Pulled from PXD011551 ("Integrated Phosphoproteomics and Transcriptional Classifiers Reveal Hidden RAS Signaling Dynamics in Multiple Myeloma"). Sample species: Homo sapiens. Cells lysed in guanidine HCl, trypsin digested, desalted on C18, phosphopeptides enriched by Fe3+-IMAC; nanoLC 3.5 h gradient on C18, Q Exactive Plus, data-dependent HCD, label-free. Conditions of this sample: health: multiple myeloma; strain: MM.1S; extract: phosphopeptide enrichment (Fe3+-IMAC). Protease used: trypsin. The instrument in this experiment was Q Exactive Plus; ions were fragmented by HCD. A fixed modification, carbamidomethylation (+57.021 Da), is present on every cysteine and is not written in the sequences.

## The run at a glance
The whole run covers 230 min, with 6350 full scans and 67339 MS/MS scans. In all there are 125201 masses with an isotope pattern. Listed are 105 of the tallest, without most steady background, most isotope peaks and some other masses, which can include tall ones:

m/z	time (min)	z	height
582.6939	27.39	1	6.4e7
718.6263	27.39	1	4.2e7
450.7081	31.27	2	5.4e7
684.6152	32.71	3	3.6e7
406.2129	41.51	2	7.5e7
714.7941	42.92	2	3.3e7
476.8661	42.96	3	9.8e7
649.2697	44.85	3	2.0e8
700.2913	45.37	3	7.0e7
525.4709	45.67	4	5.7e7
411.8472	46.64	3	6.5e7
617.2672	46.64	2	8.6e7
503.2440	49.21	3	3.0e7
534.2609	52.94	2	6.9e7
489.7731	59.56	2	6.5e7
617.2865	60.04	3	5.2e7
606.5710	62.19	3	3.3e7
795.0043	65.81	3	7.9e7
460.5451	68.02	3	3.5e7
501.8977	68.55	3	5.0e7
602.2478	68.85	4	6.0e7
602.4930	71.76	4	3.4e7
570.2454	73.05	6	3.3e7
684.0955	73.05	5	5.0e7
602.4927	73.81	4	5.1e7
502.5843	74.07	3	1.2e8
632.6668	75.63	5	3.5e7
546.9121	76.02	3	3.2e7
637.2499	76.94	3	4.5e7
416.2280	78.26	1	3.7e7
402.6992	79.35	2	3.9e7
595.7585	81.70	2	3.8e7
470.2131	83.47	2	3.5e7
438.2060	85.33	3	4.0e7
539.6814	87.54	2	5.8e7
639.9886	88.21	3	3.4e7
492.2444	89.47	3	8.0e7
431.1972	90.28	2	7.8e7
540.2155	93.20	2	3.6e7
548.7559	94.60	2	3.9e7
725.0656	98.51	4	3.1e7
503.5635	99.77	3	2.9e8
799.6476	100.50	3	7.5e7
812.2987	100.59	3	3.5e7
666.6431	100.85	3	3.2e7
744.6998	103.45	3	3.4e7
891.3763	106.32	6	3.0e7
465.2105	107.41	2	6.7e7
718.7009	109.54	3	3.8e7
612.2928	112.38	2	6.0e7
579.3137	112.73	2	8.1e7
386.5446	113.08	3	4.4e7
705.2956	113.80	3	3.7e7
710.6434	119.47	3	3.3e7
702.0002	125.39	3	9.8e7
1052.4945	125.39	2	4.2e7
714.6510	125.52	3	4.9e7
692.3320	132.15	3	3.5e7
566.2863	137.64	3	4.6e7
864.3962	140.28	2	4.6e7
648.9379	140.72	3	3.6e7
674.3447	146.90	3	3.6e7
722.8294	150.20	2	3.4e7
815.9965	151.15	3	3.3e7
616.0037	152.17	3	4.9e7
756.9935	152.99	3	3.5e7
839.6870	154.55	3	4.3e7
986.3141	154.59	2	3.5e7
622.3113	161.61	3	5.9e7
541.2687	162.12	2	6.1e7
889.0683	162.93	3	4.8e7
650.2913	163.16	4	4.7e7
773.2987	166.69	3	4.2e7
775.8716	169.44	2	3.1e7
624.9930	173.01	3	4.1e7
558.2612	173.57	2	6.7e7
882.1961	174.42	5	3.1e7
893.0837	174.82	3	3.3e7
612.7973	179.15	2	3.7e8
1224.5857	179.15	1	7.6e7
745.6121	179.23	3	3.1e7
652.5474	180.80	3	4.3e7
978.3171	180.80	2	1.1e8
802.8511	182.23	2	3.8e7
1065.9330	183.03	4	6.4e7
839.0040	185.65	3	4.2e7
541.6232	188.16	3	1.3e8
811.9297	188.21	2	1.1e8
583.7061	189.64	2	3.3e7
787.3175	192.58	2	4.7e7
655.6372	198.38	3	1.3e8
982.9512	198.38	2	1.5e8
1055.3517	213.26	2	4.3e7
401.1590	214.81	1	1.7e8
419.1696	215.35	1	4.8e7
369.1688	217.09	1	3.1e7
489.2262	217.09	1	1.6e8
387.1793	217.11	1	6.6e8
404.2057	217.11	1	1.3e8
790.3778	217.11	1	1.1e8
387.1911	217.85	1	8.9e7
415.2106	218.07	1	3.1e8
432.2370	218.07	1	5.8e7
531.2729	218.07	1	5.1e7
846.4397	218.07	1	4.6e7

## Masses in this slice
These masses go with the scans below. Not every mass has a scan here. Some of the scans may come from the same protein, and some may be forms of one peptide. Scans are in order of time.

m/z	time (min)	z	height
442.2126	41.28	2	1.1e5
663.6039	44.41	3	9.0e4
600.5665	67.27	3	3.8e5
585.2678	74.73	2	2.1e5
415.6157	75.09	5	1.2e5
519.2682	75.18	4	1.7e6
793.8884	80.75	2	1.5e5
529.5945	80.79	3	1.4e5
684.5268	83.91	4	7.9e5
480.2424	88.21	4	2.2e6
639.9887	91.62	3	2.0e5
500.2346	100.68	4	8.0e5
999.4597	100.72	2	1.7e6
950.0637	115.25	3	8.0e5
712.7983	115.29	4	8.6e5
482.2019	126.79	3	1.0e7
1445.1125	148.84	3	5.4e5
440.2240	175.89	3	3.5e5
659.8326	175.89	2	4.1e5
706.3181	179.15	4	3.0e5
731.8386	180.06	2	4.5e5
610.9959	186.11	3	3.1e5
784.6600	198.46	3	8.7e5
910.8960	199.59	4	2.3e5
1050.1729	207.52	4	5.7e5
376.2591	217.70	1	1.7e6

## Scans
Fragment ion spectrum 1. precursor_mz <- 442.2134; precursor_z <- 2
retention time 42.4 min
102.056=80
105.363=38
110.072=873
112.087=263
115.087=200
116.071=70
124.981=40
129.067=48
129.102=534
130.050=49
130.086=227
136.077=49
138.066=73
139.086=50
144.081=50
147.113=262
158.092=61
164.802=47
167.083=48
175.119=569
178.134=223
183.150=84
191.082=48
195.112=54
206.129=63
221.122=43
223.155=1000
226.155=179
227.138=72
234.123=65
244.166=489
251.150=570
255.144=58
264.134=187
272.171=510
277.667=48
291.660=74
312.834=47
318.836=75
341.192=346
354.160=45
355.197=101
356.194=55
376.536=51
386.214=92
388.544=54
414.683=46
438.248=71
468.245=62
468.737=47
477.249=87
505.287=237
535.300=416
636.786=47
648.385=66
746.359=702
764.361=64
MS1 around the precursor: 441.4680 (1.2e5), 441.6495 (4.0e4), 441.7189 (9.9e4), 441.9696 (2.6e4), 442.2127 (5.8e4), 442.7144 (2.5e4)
Interpretation: HLPPS[+79.9663]PR [0.99]
Protein: DENN domain-containing protein 1B (DENND1B, Q6P3S1)
Annotation: 110.072: imm H, 112.087: imm R-NH3, 158.092: y1-NH3, 175.119: y1, 195.112: PP internal, 223.155: a2, 251.150: b2, 255.144: y2-NH3, 272.171: y2, 341.192: y3-H3PO4, 438.248: y4-H3PO4, 535.300: y5-H3PO4, 648.385: y6-H3PO4, 746.359: y6

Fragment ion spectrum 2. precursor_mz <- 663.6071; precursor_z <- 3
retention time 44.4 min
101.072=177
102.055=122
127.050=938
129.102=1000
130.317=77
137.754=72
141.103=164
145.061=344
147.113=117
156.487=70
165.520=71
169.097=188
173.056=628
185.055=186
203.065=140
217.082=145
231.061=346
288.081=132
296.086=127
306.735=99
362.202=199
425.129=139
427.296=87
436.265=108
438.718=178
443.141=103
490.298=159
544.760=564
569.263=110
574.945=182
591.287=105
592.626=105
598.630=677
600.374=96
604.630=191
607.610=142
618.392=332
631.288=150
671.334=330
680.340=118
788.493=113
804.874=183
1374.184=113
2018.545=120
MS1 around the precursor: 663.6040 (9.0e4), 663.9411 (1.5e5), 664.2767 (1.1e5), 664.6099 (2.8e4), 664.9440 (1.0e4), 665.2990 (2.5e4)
Interpretation: GDDDEES[+79.9663]DEEAVKKTNK [0.98]
Protein: U4/U6 small nuclear ribonucleoprotein Prp3 (PRPF3, O43395)
Annotation: 102.055: imm E, 129.102: y1-H2O, 145.061: a2, 147.113: y1, 173.056: b2, 288.081: b3, 362.202: y3, 490.298: y4, 600.374: y5-H2O, 618.392: y5, 680.340: y12-H3PO4++, 788.493: y7

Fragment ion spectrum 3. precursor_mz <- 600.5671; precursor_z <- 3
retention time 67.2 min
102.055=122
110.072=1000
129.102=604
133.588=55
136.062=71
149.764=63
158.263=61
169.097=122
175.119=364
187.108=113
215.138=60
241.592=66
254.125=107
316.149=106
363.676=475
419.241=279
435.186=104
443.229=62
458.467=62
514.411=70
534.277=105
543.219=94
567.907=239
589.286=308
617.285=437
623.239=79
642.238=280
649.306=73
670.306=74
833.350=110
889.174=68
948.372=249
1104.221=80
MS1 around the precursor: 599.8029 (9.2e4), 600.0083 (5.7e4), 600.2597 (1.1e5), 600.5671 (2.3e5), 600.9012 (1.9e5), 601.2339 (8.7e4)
Interpretation: NRVSCHDS[+79.9663]DDDIMR [0.99]
Protein: Nucleolar protein 8 (NOL8, Q76FK4)
Annotation: 110.072: imm H, 169.097: VS-H2O internal, 175.119: y1, 187.108: VS internal, 254.125: b2-NH3, 316.149: y5-H2O++, 419.241: y3, 435.186: b7++, 534.277: y4, 543.219: y9-H3PO4++, 567.907: prec-H3PO4+++, 589.286: a5, 617.285: b5, 623.239: y10-H3PO4++, 642.238: b11-H3PO4++, 649.306: y5, 833.350: y7-H3PO4, 948.372: y8-H3PO4

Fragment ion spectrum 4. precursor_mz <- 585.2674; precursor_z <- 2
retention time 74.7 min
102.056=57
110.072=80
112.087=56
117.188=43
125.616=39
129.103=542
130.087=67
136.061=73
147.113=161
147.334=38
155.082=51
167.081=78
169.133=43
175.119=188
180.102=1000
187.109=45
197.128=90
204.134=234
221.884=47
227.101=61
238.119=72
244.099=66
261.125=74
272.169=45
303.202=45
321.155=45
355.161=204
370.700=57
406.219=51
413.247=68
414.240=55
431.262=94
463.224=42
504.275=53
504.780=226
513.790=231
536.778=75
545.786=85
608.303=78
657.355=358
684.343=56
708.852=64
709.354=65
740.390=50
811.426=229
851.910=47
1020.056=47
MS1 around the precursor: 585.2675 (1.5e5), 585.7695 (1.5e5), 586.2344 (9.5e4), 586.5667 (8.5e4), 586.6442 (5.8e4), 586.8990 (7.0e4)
Interpretation: IM[+15.9949]AT[+79.9663]PEQVGK [0.99]
Protein: X-ray repair cross-complementing protein 6 (XRCC6, P12956)
Annotation: 102.056: imm E, 129.103: y1-H2O, 130.087: y1-NH3, 147.113: y1, 187.109: y2-NH3, 197.128: b2-CH4SO, 204.134: y2, 261.125: b2, 303.202: y3, 355.161: PEQ internal, 370.700: y7-H3PO4++, 406.219: y8-H3PO4++, 413.247: y4-H2O, 431.262: y4, 657.355: y6, 740.390: y7-H3PO4, 811.426: y8-H3PO4

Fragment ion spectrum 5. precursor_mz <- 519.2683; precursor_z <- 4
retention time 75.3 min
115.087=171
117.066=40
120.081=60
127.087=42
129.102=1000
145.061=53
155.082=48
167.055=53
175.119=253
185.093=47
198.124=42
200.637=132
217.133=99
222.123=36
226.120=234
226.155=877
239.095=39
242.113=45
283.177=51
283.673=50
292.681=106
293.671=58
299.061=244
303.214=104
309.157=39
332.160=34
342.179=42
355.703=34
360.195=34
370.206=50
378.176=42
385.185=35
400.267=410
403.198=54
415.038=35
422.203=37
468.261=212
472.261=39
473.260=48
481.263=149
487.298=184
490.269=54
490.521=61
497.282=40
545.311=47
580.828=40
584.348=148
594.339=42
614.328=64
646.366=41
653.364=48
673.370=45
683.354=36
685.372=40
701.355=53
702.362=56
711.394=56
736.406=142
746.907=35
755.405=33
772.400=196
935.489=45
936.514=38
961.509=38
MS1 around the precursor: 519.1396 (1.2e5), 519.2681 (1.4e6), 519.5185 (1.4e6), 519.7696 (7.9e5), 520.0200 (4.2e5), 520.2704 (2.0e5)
Interpretation: SGPKPFSAPKPQTS[+79.9663]PSPKR [0.95]; SGPKPFSAPKPQT[+79.9663]SPSPKR [0.05]
Protein: Adenylyl cyclase-associated protein 1 (CAP1, Q01518)
Annotation under the best match: 117.066: a2, 120.081: imm F, 145.061: b2, 175.119: y1, 200.637: y3++, 242.113: b3, 283.177: GPK internal, 283.673: y5-H2O++, 292.681: y5++, 303.214: y2, 332.160: PFS internal, 342.179: b7-H2O++, 370.206: b4, 400.267: y3, 403.198: PFSA internal, 487.298: y4, 490.269: b10-H2O++, 584.348: y5, 614.328: b6, 673.370: a7, 683.354: b7-H2O, 701.355: b7, 755.405: y14-H3PO4++, 772.400: b8

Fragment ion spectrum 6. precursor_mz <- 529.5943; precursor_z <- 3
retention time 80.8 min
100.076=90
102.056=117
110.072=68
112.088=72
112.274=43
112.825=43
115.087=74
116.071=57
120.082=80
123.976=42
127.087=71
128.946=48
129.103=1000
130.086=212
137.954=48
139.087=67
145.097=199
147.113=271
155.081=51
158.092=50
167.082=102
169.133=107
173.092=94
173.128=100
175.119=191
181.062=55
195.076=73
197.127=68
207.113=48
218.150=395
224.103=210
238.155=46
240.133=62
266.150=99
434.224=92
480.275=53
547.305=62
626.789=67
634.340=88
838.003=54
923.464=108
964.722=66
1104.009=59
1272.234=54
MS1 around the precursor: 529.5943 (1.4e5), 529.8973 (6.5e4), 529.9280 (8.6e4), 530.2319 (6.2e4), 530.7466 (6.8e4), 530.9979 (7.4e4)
Interpretation: ATS[+79.9663]PVKSTTSITDAK [0.90]
Protein: Anillin (ANLN, Q9NQW6)
Annotation: 129.103: y1-H2O, 130.086: y1-NH3, 145.097: a2, 147.113: y1, 155.081: b2-H2O, 173.092: b2, 218.150: y2, 434.224: y4, 547.305: y5, 634.340: y6, 923.464: y9

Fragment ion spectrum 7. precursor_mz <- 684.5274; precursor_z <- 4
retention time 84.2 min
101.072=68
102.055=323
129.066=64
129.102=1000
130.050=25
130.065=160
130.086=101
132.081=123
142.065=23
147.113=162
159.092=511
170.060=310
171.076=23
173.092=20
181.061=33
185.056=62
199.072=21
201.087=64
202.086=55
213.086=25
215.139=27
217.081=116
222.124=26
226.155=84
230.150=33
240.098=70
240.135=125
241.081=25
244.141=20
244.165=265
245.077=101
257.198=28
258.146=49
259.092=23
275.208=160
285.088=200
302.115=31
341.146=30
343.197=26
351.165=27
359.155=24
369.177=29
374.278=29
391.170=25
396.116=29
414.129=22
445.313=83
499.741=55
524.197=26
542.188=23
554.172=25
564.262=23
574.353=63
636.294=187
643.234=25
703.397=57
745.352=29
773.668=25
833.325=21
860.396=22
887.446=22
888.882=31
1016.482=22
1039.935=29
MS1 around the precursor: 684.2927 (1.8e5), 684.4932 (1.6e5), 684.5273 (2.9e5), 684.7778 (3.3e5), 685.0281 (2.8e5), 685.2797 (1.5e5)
Interpretation: WDEQTSNTKGDDDEES[+79.9663]DEEAVKK [0.70]; WDEQTSNT[+79.9663]KGDDDEESDEEAVKK [0.25]
Protein: U4/U6 small nuclear ribonucleoprotein Prp3 (PRPF3, O43395)
Annotation under the best match: 101.072: imm Q, 102.055: imm E, 129.102: y1-H2O, 130.086: y1-NH3, 147.113: y1, 159.092: imm W, 257.198: y2-H2O, 275.208: y2, 302.115: b2, 341.146: EQT-H2O internal, 343.197: y6-H2O++, 359.155: EQT internal, 374.278: y3, 445.313: y4, 542.188: b4-NH3, 574.353: y5, 643.234: b5-NH3, 703.397: y6, 887.446: y8-H3PO4, 1016.482: y9-H3PO4

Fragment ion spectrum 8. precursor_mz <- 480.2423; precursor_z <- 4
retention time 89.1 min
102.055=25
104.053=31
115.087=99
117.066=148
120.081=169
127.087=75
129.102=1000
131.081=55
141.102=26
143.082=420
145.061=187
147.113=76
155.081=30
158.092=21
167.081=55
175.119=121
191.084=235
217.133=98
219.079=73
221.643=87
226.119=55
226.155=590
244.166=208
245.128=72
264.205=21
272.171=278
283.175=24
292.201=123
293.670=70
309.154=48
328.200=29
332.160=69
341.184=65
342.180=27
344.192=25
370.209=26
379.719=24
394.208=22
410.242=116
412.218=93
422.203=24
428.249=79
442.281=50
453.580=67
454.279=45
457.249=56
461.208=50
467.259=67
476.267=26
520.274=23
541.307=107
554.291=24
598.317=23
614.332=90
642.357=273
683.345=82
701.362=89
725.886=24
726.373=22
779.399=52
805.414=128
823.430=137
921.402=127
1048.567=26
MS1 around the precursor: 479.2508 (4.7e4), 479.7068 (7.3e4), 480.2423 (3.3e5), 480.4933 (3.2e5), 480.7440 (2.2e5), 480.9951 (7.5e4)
Against scan 5, the neutral mass is about 156.10 Da lighter. Recurring here: scan 5's b2, b4, b6 and b7. Shifted by that mass: scan 5's y2 to 147.113 (y1 here), y3 to 244.166 (y2 here), y5 to 428.249 (y4 here).
Interpretation: SGPKPFSAPKPQTS[+79.9663]PSPK [0.80]; SGPKPFSAPKPQT[+79.9663]SPSPK [0.15]; SGPKPFSAPKPQTSPS[+79.9663]PK [0.05]
Protein: Adenylyl cyclase-associated protein 1 (CAP1, Q01518)
Annotation under the best match: 117.066: a2, 120.081: imm F, 129.102: y1-H2O, 145.061: b2, 147.113: y1, 226.155: y2-H2O, 244.166: y2, 283.175: GPK internal, 332.160: PFS internal, 342.180: b7-H2O++, 370.209: b4, 410.242: y4-H2O, 412.218: y8-H3PO4++, 428.249: y4, 461.208: y8++, 467.259: b5, 476.267: y9-H3PO4++, 598.317: y6-H3PO4, 614.332: b6, 683.345: b7-H2O, 701.362: b7, 725.886: y14-H3PO4++, 726.373: y7-H3PO4, 823.430: y8-H3PO4, 921.402: y8

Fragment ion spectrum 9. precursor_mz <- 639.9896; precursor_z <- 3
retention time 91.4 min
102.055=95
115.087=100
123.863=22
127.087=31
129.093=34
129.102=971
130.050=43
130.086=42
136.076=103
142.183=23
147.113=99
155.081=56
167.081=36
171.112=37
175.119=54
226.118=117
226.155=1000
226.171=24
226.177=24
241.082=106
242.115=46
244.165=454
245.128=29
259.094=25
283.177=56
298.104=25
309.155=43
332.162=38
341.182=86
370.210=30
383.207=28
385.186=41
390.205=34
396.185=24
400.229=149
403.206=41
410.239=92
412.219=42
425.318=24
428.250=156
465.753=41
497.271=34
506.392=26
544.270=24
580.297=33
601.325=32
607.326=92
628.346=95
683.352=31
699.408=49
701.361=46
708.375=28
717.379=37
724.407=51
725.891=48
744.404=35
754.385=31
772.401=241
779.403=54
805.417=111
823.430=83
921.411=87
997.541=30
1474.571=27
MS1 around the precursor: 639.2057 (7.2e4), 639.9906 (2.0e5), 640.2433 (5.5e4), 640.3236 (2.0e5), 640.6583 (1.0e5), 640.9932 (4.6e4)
Relative to scan 5, this peptide measures about 156.10 Da lighter. Recurring here: scan 5's b3, b4, b7 and b8. Shifted by that mass: scan 5's y2 to 147.113 (y1 here), y3 to 244.165 (y2 here), y5 to 428.250 (y4 here).
Interpretation: SGPKPFSAPKPQTS[+79.9663]PSPK [0.90]
Protein: Adenylyl cyclase-associated protein 1 (CAP1, Q01518)
Annotation: 129.102: y1-H2O, 130.086: y1-NH3, 147.113: y1, 226.155: y2-H2O, 242.115: b3, 244.165: y2, 283.177: GPK internal, 332.162: PFS internal, 370.210: b4, 410.239: y4-H2O, 412.219: y8-H3PO4++, 428.250: y4, 497.271: y5-H3PO4, 607.326: prec-H3PO4+++, 628.346: PKPFSA internal, 683.352: b7-H2O, 701.361: b7, 725.891: y14-H3PO4++, 744.404: a8, 754.385: b8-H2O, 772.401: b8, 823.430: y8-H3PO4, 921.411: y8, 997.541: b10

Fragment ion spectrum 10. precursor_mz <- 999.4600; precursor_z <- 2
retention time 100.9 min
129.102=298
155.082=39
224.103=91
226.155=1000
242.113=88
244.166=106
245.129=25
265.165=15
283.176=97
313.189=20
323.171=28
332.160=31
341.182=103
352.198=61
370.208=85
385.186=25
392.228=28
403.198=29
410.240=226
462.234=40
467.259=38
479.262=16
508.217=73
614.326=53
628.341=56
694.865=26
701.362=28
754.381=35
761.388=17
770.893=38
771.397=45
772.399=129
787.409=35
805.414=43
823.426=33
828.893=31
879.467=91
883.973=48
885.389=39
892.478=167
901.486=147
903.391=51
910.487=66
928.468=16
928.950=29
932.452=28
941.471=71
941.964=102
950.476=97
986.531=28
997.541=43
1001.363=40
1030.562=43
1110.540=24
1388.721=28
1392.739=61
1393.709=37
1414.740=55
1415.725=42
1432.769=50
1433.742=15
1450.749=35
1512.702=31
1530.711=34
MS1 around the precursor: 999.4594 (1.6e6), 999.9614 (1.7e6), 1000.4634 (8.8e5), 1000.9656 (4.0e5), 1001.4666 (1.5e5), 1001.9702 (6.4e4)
Relative to scan 9, this peptide measures about 79.96 Da heavier. The peaks in common include that scan's b3, b4, b7, b8, b10 and y2. Shifted by that mass: that scan's y4 to 508.217, y8 to 1001.363.
Interpretation: SGPKPFSAPKPQTS[+79.9663]PS[+79.9663]PK [0.95]
Protein: Adenylyl cyclase-associated protein 1 (CAP1, Q01518)
Annotation: 129.102: y1-H2O, 224.103: b3-H2O, 226.155: y2-H2O, 242.113: b3, 244.166: y2, 283.176: GPK internal, 313.189: y3-H3PO4, 332.160: PFS internal, 352.198: b4-H2O, 370.208: b4, 403.198: PFSA internal, 410.240: y4-H3PO4, 467.259: b5, 508.217: y4, 614.326: b6, 628.341: PKPFSA internal, 701.362: b7, 754.381: b8-H2O, 772.399: b8, 828.893: b16-H3PO4++, 903.391: y8-H3PO4, 950.476: prec-H3PO4++, 997.541: b10, 1001.363: y8, 1392.739: b14-H3PO4, 1530.711: y14-H3PO4

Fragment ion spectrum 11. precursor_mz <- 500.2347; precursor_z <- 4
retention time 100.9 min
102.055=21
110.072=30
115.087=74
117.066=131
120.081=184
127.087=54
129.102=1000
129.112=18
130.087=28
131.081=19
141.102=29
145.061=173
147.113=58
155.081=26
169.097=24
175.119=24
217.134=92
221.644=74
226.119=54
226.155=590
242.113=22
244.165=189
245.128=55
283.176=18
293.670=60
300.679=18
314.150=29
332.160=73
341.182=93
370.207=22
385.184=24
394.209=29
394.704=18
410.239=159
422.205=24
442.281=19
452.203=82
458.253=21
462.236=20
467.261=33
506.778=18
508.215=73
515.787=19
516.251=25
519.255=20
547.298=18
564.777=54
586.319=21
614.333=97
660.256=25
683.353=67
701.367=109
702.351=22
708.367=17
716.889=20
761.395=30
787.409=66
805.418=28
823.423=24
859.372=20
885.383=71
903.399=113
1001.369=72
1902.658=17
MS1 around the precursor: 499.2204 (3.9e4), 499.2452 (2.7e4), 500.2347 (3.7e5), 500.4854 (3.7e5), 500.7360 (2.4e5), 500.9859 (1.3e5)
The same neutral mass as scan 10, in a different charge state and at about the same time. Shared peaks include scan 10's b3, b4, b5, b6, b7, y2, y4 and y8.
Interpretation: SGPKPFSAPKPQTS[+79.9663]PS[+79.9663]PK [0.80]; SGPKPFSAPKPQT[+79.9663]SPS[+79.9663]PK [0.15]
Protein: Adenylyl cyclase-associated protein 1 (CAP1, Q01518)
Annotation under the best match: 117.066: a2, 120.081: imm F, 129.102: y1-H2O, 130.087: y1-NH3, 145.061: b2, 147.113: y1, 226.155: y2-H2O, 242.113: b3, 244.165: y2, 283.176: GPK internal, 314.150: PFS-H2O internal, 332.160: PFS internal, 370.207: b4, 410.239: y4-H3PO4, 452.203: y8-H3PO4++, 467.261: b5, 508.215: y4, 516.251: y9-H3PO4++, 564.777: y10-H3PO4++, 614.333: b6, 683.353: b7-H2O, 701.367: b7, 903.399: y8-H3PO4, 1001.369: y8

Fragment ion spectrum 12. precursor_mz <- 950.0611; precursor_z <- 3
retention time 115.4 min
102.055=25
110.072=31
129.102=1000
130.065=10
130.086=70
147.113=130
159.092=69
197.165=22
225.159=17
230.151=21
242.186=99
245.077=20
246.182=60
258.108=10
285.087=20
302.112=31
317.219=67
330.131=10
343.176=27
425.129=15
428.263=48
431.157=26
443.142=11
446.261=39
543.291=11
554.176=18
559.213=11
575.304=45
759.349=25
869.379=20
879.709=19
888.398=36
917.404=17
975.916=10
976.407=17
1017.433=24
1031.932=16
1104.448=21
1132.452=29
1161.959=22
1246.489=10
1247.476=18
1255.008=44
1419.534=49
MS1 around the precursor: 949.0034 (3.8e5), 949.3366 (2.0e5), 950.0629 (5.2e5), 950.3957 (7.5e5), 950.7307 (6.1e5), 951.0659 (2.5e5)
Interpretation: IKWDEQTSNTKGDDDEES[+79.9663]DEEAVK [0.99]
Protein: U4/U6 small nuclear ribonucleoprotein Prp3 (PRPF3, O43395)
Annotation: 102.055: imm E, 129.102: y1-H2O, 130.086: y1-NH3, 147.113: y1, 159.092: imm W, 225.159: b2-NH3, 230.151: TK internal, 242.186: b2, 245.077: DE internal, 246.182: y2, 258.108: EQ internal, 302.112: WD internal, 317.219: y3, 330.131: EEA internal, 428.263: b3, 431.157: WDE internal, 446.261: y4, 543.291: b4, 559.213: WDEQ internal, 575.304: y5, 759.349: y7-H3PO4, 888.398: y8-H3PO4, 917.404: prec-H3PO4+++, 1017.433: y9-H3PO4, 1104.448: y20-H3PO4++, 1255.008: y22-H3PO4++, 1419.534: y13-H3PO4

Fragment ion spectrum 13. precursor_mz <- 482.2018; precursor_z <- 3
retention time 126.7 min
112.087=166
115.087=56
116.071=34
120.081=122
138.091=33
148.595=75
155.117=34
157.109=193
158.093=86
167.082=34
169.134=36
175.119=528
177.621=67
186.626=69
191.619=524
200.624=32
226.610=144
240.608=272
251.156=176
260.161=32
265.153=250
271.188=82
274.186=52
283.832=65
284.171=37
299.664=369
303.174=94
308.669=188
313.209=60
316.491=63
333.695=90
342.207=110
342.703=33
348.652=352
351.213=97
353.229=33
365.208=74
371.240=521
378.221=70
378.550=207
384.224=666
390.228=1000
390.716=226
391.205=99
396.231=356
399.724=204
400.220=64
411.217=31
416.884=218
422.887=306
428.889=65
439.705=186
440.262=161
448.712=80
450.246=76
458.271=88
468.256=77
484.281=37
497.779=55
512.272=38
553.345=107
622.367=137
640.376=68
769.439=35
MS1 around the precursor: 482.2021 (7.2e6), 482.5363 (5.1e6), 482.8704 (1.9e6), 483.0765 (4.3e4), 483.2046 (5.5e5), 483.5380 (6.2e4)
Interpretation: DMGSRDS[+79.9663]ASSVPR [0.35]; DMGSRDSAS[+79.9663]SVPR [0.30]; DMGS[+79.9663]RDSASSVPR [0.15]
Protein: tRNA (carboxymethyluridine(34)-5-O)-methyltransferase ALKBH8 (ALKBH8, Q96BT7)
Annotation under the best match: 112.087: imm R-NH3, 157.109: y1-H2O, 158.093: y1-NH3, 175.119: y1, 299.664: y6-H2O++, 308.669: y6++, 353.229: y3-H2O, 371.240: y3, 440.262: y4-H2O, 458.271: y4

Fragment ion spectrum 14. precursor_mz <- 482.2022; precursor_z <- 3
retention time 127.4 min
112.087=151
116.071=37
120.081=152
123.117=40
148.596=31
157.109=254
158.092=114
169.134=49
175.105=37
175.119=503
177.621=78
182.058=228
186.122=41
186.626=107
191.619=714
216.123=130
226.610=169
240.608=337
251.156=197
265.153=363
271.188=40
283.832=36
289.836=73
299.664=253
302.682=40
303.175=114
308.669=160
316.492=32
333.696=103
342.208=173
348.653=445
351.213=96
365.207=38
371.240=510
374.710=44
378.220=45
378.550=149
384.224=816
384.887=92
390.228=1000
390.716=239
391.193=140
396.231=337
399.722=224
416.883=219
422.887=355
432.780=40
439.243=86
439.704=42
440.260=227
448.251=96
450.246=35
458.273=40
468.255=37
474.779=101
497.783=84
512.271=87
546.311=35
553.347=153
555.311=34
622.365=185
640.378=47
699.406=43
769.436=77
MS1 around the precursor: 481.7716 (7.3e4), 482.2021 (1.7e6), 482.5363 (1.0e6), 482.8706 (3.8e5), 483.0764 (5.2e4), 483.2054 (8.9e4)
Interpretation: DMGSRDS[+79.9663]ASSVPR [0.25]; DMGSRDSAS[+79.9663]SVPR [0.25]; DMGS[+79.9663]RDSASSVPR [0.15]
Protein: tRNA (carboxymethyluridine(34)-5-O)-methyltransferase ALKBH8 (ALKBH8, Q96BT7), if the peptide is right
Annotation under the best match: 112.087: imm R-NH3, 157.109: y1-H2O, 158.092: y1-NH3, 175.119: y1, 186.122: y3++, 299.664: y6-H2O++, 308.669: y6++, 371.240: y3, 440.260: y4-H2O, 458.273: y4

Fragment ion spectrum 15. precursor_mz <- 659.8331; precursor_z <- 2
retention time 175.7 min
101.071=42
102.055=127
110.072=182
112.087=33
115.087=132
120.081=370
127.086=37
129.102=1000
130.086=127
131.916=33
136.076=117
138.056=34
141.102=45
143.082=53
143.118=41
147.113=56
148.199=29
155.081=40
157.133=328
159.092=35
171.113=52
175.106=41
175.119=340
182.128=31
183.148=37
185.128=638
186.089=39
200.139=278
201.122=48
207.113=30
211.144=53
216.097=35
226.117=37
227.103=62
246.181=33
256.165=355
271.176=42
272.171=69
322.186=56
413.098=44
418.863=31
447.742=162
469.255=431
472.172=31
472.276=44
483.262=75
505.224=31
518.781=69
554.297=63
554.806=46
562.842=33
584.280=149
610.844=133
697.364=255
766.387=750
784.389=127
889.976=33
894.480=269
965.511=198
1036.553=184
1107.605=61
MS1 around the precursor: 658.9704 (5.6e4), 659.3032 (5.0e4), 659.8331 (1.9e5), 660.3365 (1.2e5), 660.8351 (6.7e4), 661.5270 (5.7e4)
Interpretation: LAAAKS[+79.9663]LDFFR [0.99]
Protein: DENN domain-containing protein 1B (DENND1B, Q6P3S1)
Annotation: 112.087: imm R-NH3, 115.087: AA-CO internal, 120.081: imm F, 143.082: AA internal, 157.133: a2, 175.119: y1, 185.128: b2, 200.139: AK internal, 256.165: b3, 271.176: AAK internal, 322.186: y2, 447.742: y7-H3PO4++, 469.255: y3, 483.262: y8-H3PO4++, 518.781: y9-H3PO4++, 554.297: y10-H3PO4++, 584.280: y4, 610.844: prec-H3PO4++, 697.364: y5, 766.387: y6-H3PO4, 894.480: y7-H3PO4, 965.511: y8-H3PO4, 1036.553: y9-H3PO4, 1107.605: y10-H3PO4

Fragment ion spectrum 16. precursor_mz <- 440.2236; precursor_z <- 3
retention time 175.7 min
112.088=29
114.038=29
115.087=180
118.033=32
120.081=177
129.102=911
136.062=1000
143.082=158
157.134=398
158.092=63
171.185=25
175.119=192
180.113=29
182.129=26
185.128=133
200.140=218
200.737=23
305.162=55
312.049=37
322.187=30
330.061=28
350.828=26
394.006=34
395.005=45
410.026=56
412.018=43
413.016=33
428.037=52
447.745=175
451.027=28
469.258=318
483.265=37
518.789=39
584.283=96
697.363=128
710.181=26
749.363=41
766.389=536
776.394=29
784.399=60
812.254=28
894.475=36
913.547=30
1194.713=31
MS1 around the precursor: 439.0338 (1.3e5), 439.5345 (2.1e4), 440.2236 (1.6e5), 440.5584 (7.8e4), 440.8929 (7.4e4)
Same neutral mass as scan 15, in a different charge state and at about the same time. The peaks in common include that scan's b2, y1, y2, y3, y4 and y5.
Interpretation: LAAAKS[+79.9663]LDFFR [0.99]
Protein: DENN domain-containing protein 1B (DENND1B, Q6P3S1)
Annotation: 112.088: imm R-NH3, 115.087: AA-CO internal, 120.081: imm F, 143.082: AA internal, 157.134: a2, 158.092: y1-NH3, 175.119: y1, 185.128: b2, 200.140: AK internal, 305.162: y2-NH3, 322.187: y2, 447.745: y7-H3PO4++, 469.258: y3, 483.265: y8-H3PO4++, 584.283: y4, 697.363: y5, 766.389: y6-H3PO4, 894.475: y7-H3PO4

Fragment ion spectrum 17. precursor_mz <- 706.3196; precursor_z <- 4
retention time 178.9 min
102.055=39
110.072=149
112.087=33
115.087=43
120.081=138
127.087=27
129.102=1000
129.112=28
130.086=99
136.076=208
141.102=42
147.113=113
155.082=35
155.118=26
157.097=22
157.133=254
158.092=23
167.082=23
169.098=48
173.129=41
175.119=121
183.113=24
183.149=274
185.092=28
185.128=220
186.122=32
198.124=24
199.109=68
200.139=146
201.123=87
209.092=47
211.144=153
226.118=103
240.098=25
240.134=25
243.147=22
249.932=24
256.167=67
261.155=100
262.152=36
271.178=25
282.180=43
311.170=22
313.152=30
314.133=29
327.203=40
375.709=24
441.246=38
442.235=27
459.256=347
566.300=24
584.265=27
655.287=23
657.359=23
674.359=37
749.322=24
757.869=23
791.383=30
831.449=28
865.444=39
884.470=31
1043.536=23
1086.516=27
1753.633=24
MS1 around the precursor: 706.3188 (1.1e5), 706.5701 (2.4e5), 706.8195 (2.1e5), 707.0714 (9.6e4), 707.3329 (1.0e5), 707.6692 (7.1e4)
Interpretation: LAAAKS[+79.9663]LDFFRS[+79.9663]M[+15.9949]DDIDYKPTNK [0.90]
Protein: DENN domain-containing protein 1B (DENND1B, Q6P3S1)
Annotation: 112.087: imm R-NH3, 120.081: imm F, 129.102: y1-H2O, 130.086: y1-NH3, 136.076: imm Y, 147.113: y1, 157.133: a2, 185.128: b2, 243.147: y2-H2O, 256.167: b3, 261.155: y2, 271.178: AAK internal, 313.152: PTN internal, 327.203: b4, 375.709: y6++, 441.246: y4-H2O, 442.235: y4-NH3, 459.256: y4, 865.444: y7

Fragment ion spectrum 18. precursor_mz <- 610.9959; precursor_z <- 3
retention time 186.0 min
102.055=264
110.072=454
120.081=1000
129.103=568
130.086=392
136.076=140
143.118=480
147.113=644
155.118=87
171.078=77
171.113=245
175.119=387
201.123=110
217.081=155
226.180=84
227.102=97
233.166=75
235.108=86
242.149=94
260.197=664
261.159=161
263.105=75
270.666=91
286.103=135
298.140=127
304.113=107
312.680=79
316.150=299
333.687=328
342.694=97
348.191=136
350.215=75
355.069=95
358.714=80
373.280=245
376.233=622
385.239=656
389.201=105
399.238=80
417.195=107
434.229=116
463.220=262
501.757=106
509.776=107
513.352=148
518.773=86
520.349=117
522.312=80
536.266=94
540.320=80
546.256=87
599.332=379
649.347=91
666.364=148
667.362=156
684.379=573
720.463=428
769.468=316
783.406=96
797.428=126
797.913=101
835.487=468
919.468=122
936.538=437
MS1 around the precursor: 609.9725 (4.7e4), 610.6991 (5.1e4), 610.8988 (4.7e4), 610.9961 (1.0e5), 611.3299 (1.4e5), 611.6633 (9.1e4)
Interpretation: KRVSS[+79.9663]SGLTDSLFILK [0.40]; KRVS[+79.9663]SSGLTDSLFILK [0.35]; KRVSSS[+79.9663]GLTDSLFILK [0.25]
Protein: DENN domain-containing protein 1B (DENND1B, Q6P3S1)
Annotation under the best match: 120.081: imm F, 129.103: y1-H2O, 130.086: y1-NH3, 147.113: y1, 260.197: y2, 270.666: b5-H3PO4++, 286.103: TDS-H2O internal, 298.140: DSL-H2O internal, 304.113: TDS internal, 316.150: DSL internal, 342.694: b7-H3PO4++, 348.191: SLF internal, 373.280: y3, 399.238: b8-H3PO4++, 417.195: LTDS internal, 463.220: DSLF internal, 520.349: y4, 540.320: b5-H3PO4, 684.379: b7-H3PO4, 720.463: y6, 835.487: y7, 936.538: y8

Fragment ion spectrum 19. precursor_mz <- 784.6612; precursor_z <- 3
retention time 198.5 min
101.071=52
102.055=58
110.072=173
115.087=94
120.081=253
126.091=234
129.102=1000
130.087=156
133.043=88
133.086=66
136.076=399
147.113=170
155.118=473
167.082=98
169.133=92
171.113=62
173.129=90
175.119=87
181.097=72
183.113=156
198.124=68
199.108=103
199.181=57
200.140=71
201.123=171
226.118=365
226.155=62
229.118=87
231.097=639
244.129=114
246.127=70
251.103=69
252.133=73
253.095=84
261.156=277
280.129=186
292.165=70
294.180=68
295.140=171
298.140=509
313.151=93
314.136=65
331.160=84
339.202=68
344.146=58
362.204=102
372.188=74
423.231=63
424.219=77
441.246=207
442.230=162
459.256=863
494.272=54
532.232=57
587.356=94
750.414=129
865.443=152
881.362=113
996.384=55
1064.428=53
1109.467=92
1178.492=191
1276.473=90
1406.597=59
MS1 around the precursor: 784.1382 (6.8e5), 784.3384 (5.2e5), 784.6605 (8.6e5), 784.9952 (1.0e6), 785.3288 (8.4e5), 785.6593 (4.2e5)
Against scan 17, the neutral mass is about 470.29 Da lighter. The peaks in common include that scan's y1, y2, y4 and y7.
Interpretation: S[+79.9663]LDFFRS[+79.9663]MDDIDYKPTNK [0.99]
Protein: DENN domain-containing protein 1B (DENND1B, Q6P3S1)
Annotation: 120.081: imm F, 129.102: y1-H2O, 130.087: y1-NH3, 136.076: imm Y, 147.113: y1, 183.113: b2-H3PO4, 244.129: y2-NH3, 253.095: a2, 261.156: y2, 294.180: y5++, 295.140: PTN-H2O internal, 298.140: b3-H3PO4, 313.151: PTN internal, 344.146: DDI internal, 362.204: y3, 424.219: y7-H2O++, 441.246: y4-H2O, 442.230: y4-NH3, 459.256: y4, 587.356: y5, 750.414: y6, 865.443: y7, 1276.473: b10-H3PO4

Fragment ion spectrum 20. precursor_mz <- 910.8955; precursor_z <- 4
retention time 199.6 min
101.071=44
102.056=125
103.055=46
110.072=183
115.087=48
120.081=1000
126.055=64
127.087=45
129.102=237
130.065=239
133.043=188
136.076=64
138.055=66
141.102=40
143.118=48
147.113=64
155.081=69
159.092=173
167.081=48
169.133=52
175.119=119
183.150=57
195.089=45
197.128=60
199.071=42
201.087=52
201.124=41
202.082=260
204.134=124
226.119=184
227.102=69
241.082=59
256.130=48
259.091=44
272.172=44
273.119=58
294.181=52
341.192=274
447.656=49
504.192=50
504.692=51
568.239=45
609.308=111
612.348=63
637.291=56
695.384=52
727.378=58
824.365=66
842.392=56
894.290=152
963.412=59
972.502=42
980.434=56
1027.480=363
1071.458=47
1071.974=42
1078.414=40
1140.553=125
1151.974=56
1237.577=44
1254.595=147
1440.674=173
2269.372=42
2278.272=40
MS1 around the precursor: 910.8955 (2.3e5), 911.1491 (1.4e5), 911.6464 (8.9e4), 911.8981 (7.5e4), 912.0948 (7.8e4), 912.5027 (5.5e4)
Interpretation: SNAPS[+79.9663]ENNLAFLCGGSGDQAEWNLGQDDSALHGK at M+1 [0.80]; SNAPS[+79.9663]ENNLAFLCGGSGDQ[+0.9840]AEWNLGQDDSALHGK [0.10]
Protein: DENN domain-containing protein 1B (DENND1B, Q6P3S1)
Annotation under the best match: 101.071: imm Q, 102.056: imm E, 110.072: imm H, 120.081: imm F, 129.102: y1-H2O, 133.043: imm C(cam), 147.113: y1, 159.092: imm W, 195.089: HG internal, 201.087: AE internal, 202.082: b2, 204.134: y2, 273.119: b3, 341.192: y3, 568.239: b6-H3PO4, 612.348: y6, 727.378: y7, 842.392: y8, 894.290: b8, 980.434: b10-H3PO4, 1027.480: y10, 1071.458: y21++, 1078.414: b10, 1140.553: y11, 1237.577: y12-NH3, 1254.595: y12, 1440.674: y13

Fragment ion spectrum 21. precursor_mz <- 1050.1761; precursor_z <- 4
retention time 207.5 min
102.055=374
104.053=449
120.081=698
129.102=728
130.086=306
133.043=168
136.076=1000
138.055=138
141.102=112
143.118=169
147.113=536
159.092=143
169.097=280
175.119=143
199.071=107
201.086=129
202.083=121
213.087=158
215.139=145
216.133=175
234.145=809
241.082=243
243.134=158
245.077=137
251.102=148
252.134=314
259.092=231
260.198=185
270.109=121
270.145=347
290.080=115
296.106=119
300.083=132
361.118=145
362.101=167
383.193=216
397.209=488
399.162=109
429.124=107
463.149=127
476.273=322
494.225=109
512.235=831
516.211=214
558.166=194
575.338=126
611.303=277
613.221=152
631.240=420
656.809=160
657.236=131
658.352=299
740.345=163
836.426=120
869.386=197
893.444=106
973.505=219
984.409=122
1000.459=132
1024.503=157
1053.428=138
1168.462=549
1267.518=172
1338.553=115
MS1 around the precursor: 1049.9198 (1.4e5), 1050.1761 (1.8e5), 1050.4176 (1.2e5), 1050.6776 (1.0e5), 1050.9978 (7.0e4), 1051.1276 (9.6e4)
Interpretation: KQLGDFFGMSNSYAECYPATMDDMAVDS[+79.9663]DEEVDYSK at M+2 [0.85]
Protein: Protein Red (IK, Q13123)
Annotation: 102.055: imm E, 104.053: imm M, 120.081: b2-H2O++, 129.102: y1-H2O, 130.086: y1-NH3, 133.043: imm C(cam), 136.076: imm Y, 141.102: PA-CO internal, 147.113: y1, 169.097: PA internal, 201.086: AE internal, 202.083: SN internal, 216.133: y2-H2O, 234.145: y2, 241.082: EE-H2O internal, 245.077: DE internal, 251.102: SY internal, 252.134: PAT-H2O internal, 259.092: EE internal, 270.145: PAT internal, 290.080: EC internal, 361.118: AEC internal, 362.101: MDD internal, 397.209: y3, 463.149: TMDD internal, 494.225: y4-H2O, 512.235: y4, 516.211: PATMD internal, 611.303: y5, 631.240: PATMDD internal, 656.809: b12++, 740.345: y6, 836.426: b7, 869.386: y7, 893.444: b8, 984.409: y8, 1024.503: b9, 1053.428: y9-H3PO4, 1168.462: y10-H3PO4, 1267.518: y11-H3PO4, 1338.553: y12-H3PO4

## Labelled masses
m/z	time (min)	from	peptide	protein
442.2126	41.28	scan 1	HLPPS[+79.9663]PR	DENND1B
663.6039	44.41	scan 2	GDDDEES[+79.9663]DEEAVKKTNK	PRPF3
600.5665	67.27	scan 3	NRVSCHDS[+79.9663]DDDIMR	NOL8
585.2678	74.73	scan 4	IM[+15.9949]AT[+79.9663]PEQVGK	XRCC6
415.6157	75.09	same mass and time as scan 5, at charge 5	SGPKPFSAPKPQTS[+79.9663]PSPKR (site uncertain)	CAP1
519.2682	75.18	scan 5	SGPKPFSAPKPQTS[+79.9663]PSPKR (site uncertain)	CAP1
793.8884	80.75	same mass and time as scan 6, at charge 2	ATS[+79.9663]PVKSTTSITDAK	ANLN
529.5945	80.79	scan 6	ATS[+79.9663]PVKSTTSITDAK	ANLN
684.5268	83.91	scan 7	WDEQTSNTKGDDDEES[+79.9663]DEEAVKK (site uncertain)	PRPF3
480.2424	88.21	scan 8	SGPKPFSAPKPQTS[+79.9663]PSPK (site uncertain)	CAP1
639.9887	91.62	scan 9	SGPKPFSAPKPQTS[+79.9663]PSPK	CAP1
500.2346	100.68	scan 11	SGPKPFSAPKPQTS[+79.9663]PS[+79.9663]PK (site uncertain)	CAP1
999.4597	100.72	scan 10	SGPKPFSAPKPQTS[+79.9663]PS[+79.9663]PK	CAP1
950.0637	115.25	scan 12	IKWDEQTSNTKGDDDEES[+79.9663]DEEAVK	PRPF3
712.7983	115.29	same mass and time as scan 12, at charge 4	IKWDEQTSNTKGDDDEES[+79.9663]DEEAVK	PRPF3
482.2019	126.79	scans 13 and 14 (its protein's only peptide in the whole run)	DMGSRDS[+79.9663]ASSVPR (site uncertain)	ALKBH8 (rests on one peptide)
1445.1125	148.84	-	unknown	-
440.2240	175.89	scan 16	LAAAKS[+79.9663]LDFFR	DENND1B
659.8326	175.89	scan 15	LAAAKS[+79.9663]LDFFR	DENND1B
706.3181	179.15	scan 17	LAAAKS[+79.9663]LDFFRS[+79.9663]M[+15.9949]DDIDYKPTNK	DENND1B
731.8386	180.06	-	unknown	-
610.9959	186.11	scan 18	KRVSS[+79.9663]SGLTDSLFILK (site uncertain)	DENND1B
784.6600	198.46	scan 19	S[+79.9663]LDFFRS[+79.9663]MDDIDYKPTNK	DENND1B
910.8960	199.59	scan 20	SNAPS[+79.9663]ENNLAFLCGGSGDQAEWNLGQDDSALHGK at M+1 (uncertain)	DENND1B
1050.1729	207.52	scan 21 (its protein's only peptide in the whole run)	KQLGDFFGMSNSYAECYPATMDDMAVDS[+79.9663]DEEVDYSK at M+2	IK (rests on one peptide)
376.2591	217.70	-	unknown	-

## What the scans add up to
- Scans 1, 15, 16, 17, 18, 19 and 20: 6 peptides of DENN domain-containing protein 1B (DENND1B, Q6P3S1). These scans cover residues 585-664 of its 775 residues.
- Scans 2, 7 and 12: 3 peptides of U4/U6 small nuclear ribonucleoprotein Prp3 (PRPF3, O43395). These scans cover residues 602-629 of its 683 residues.
- Scans 5, 8, 9, 10 and 11: 2 peptides of Adenylyl cyclase-associated protein 1 (CAP1, Q01518). These scans cover residues 295-313 of its 475 residues.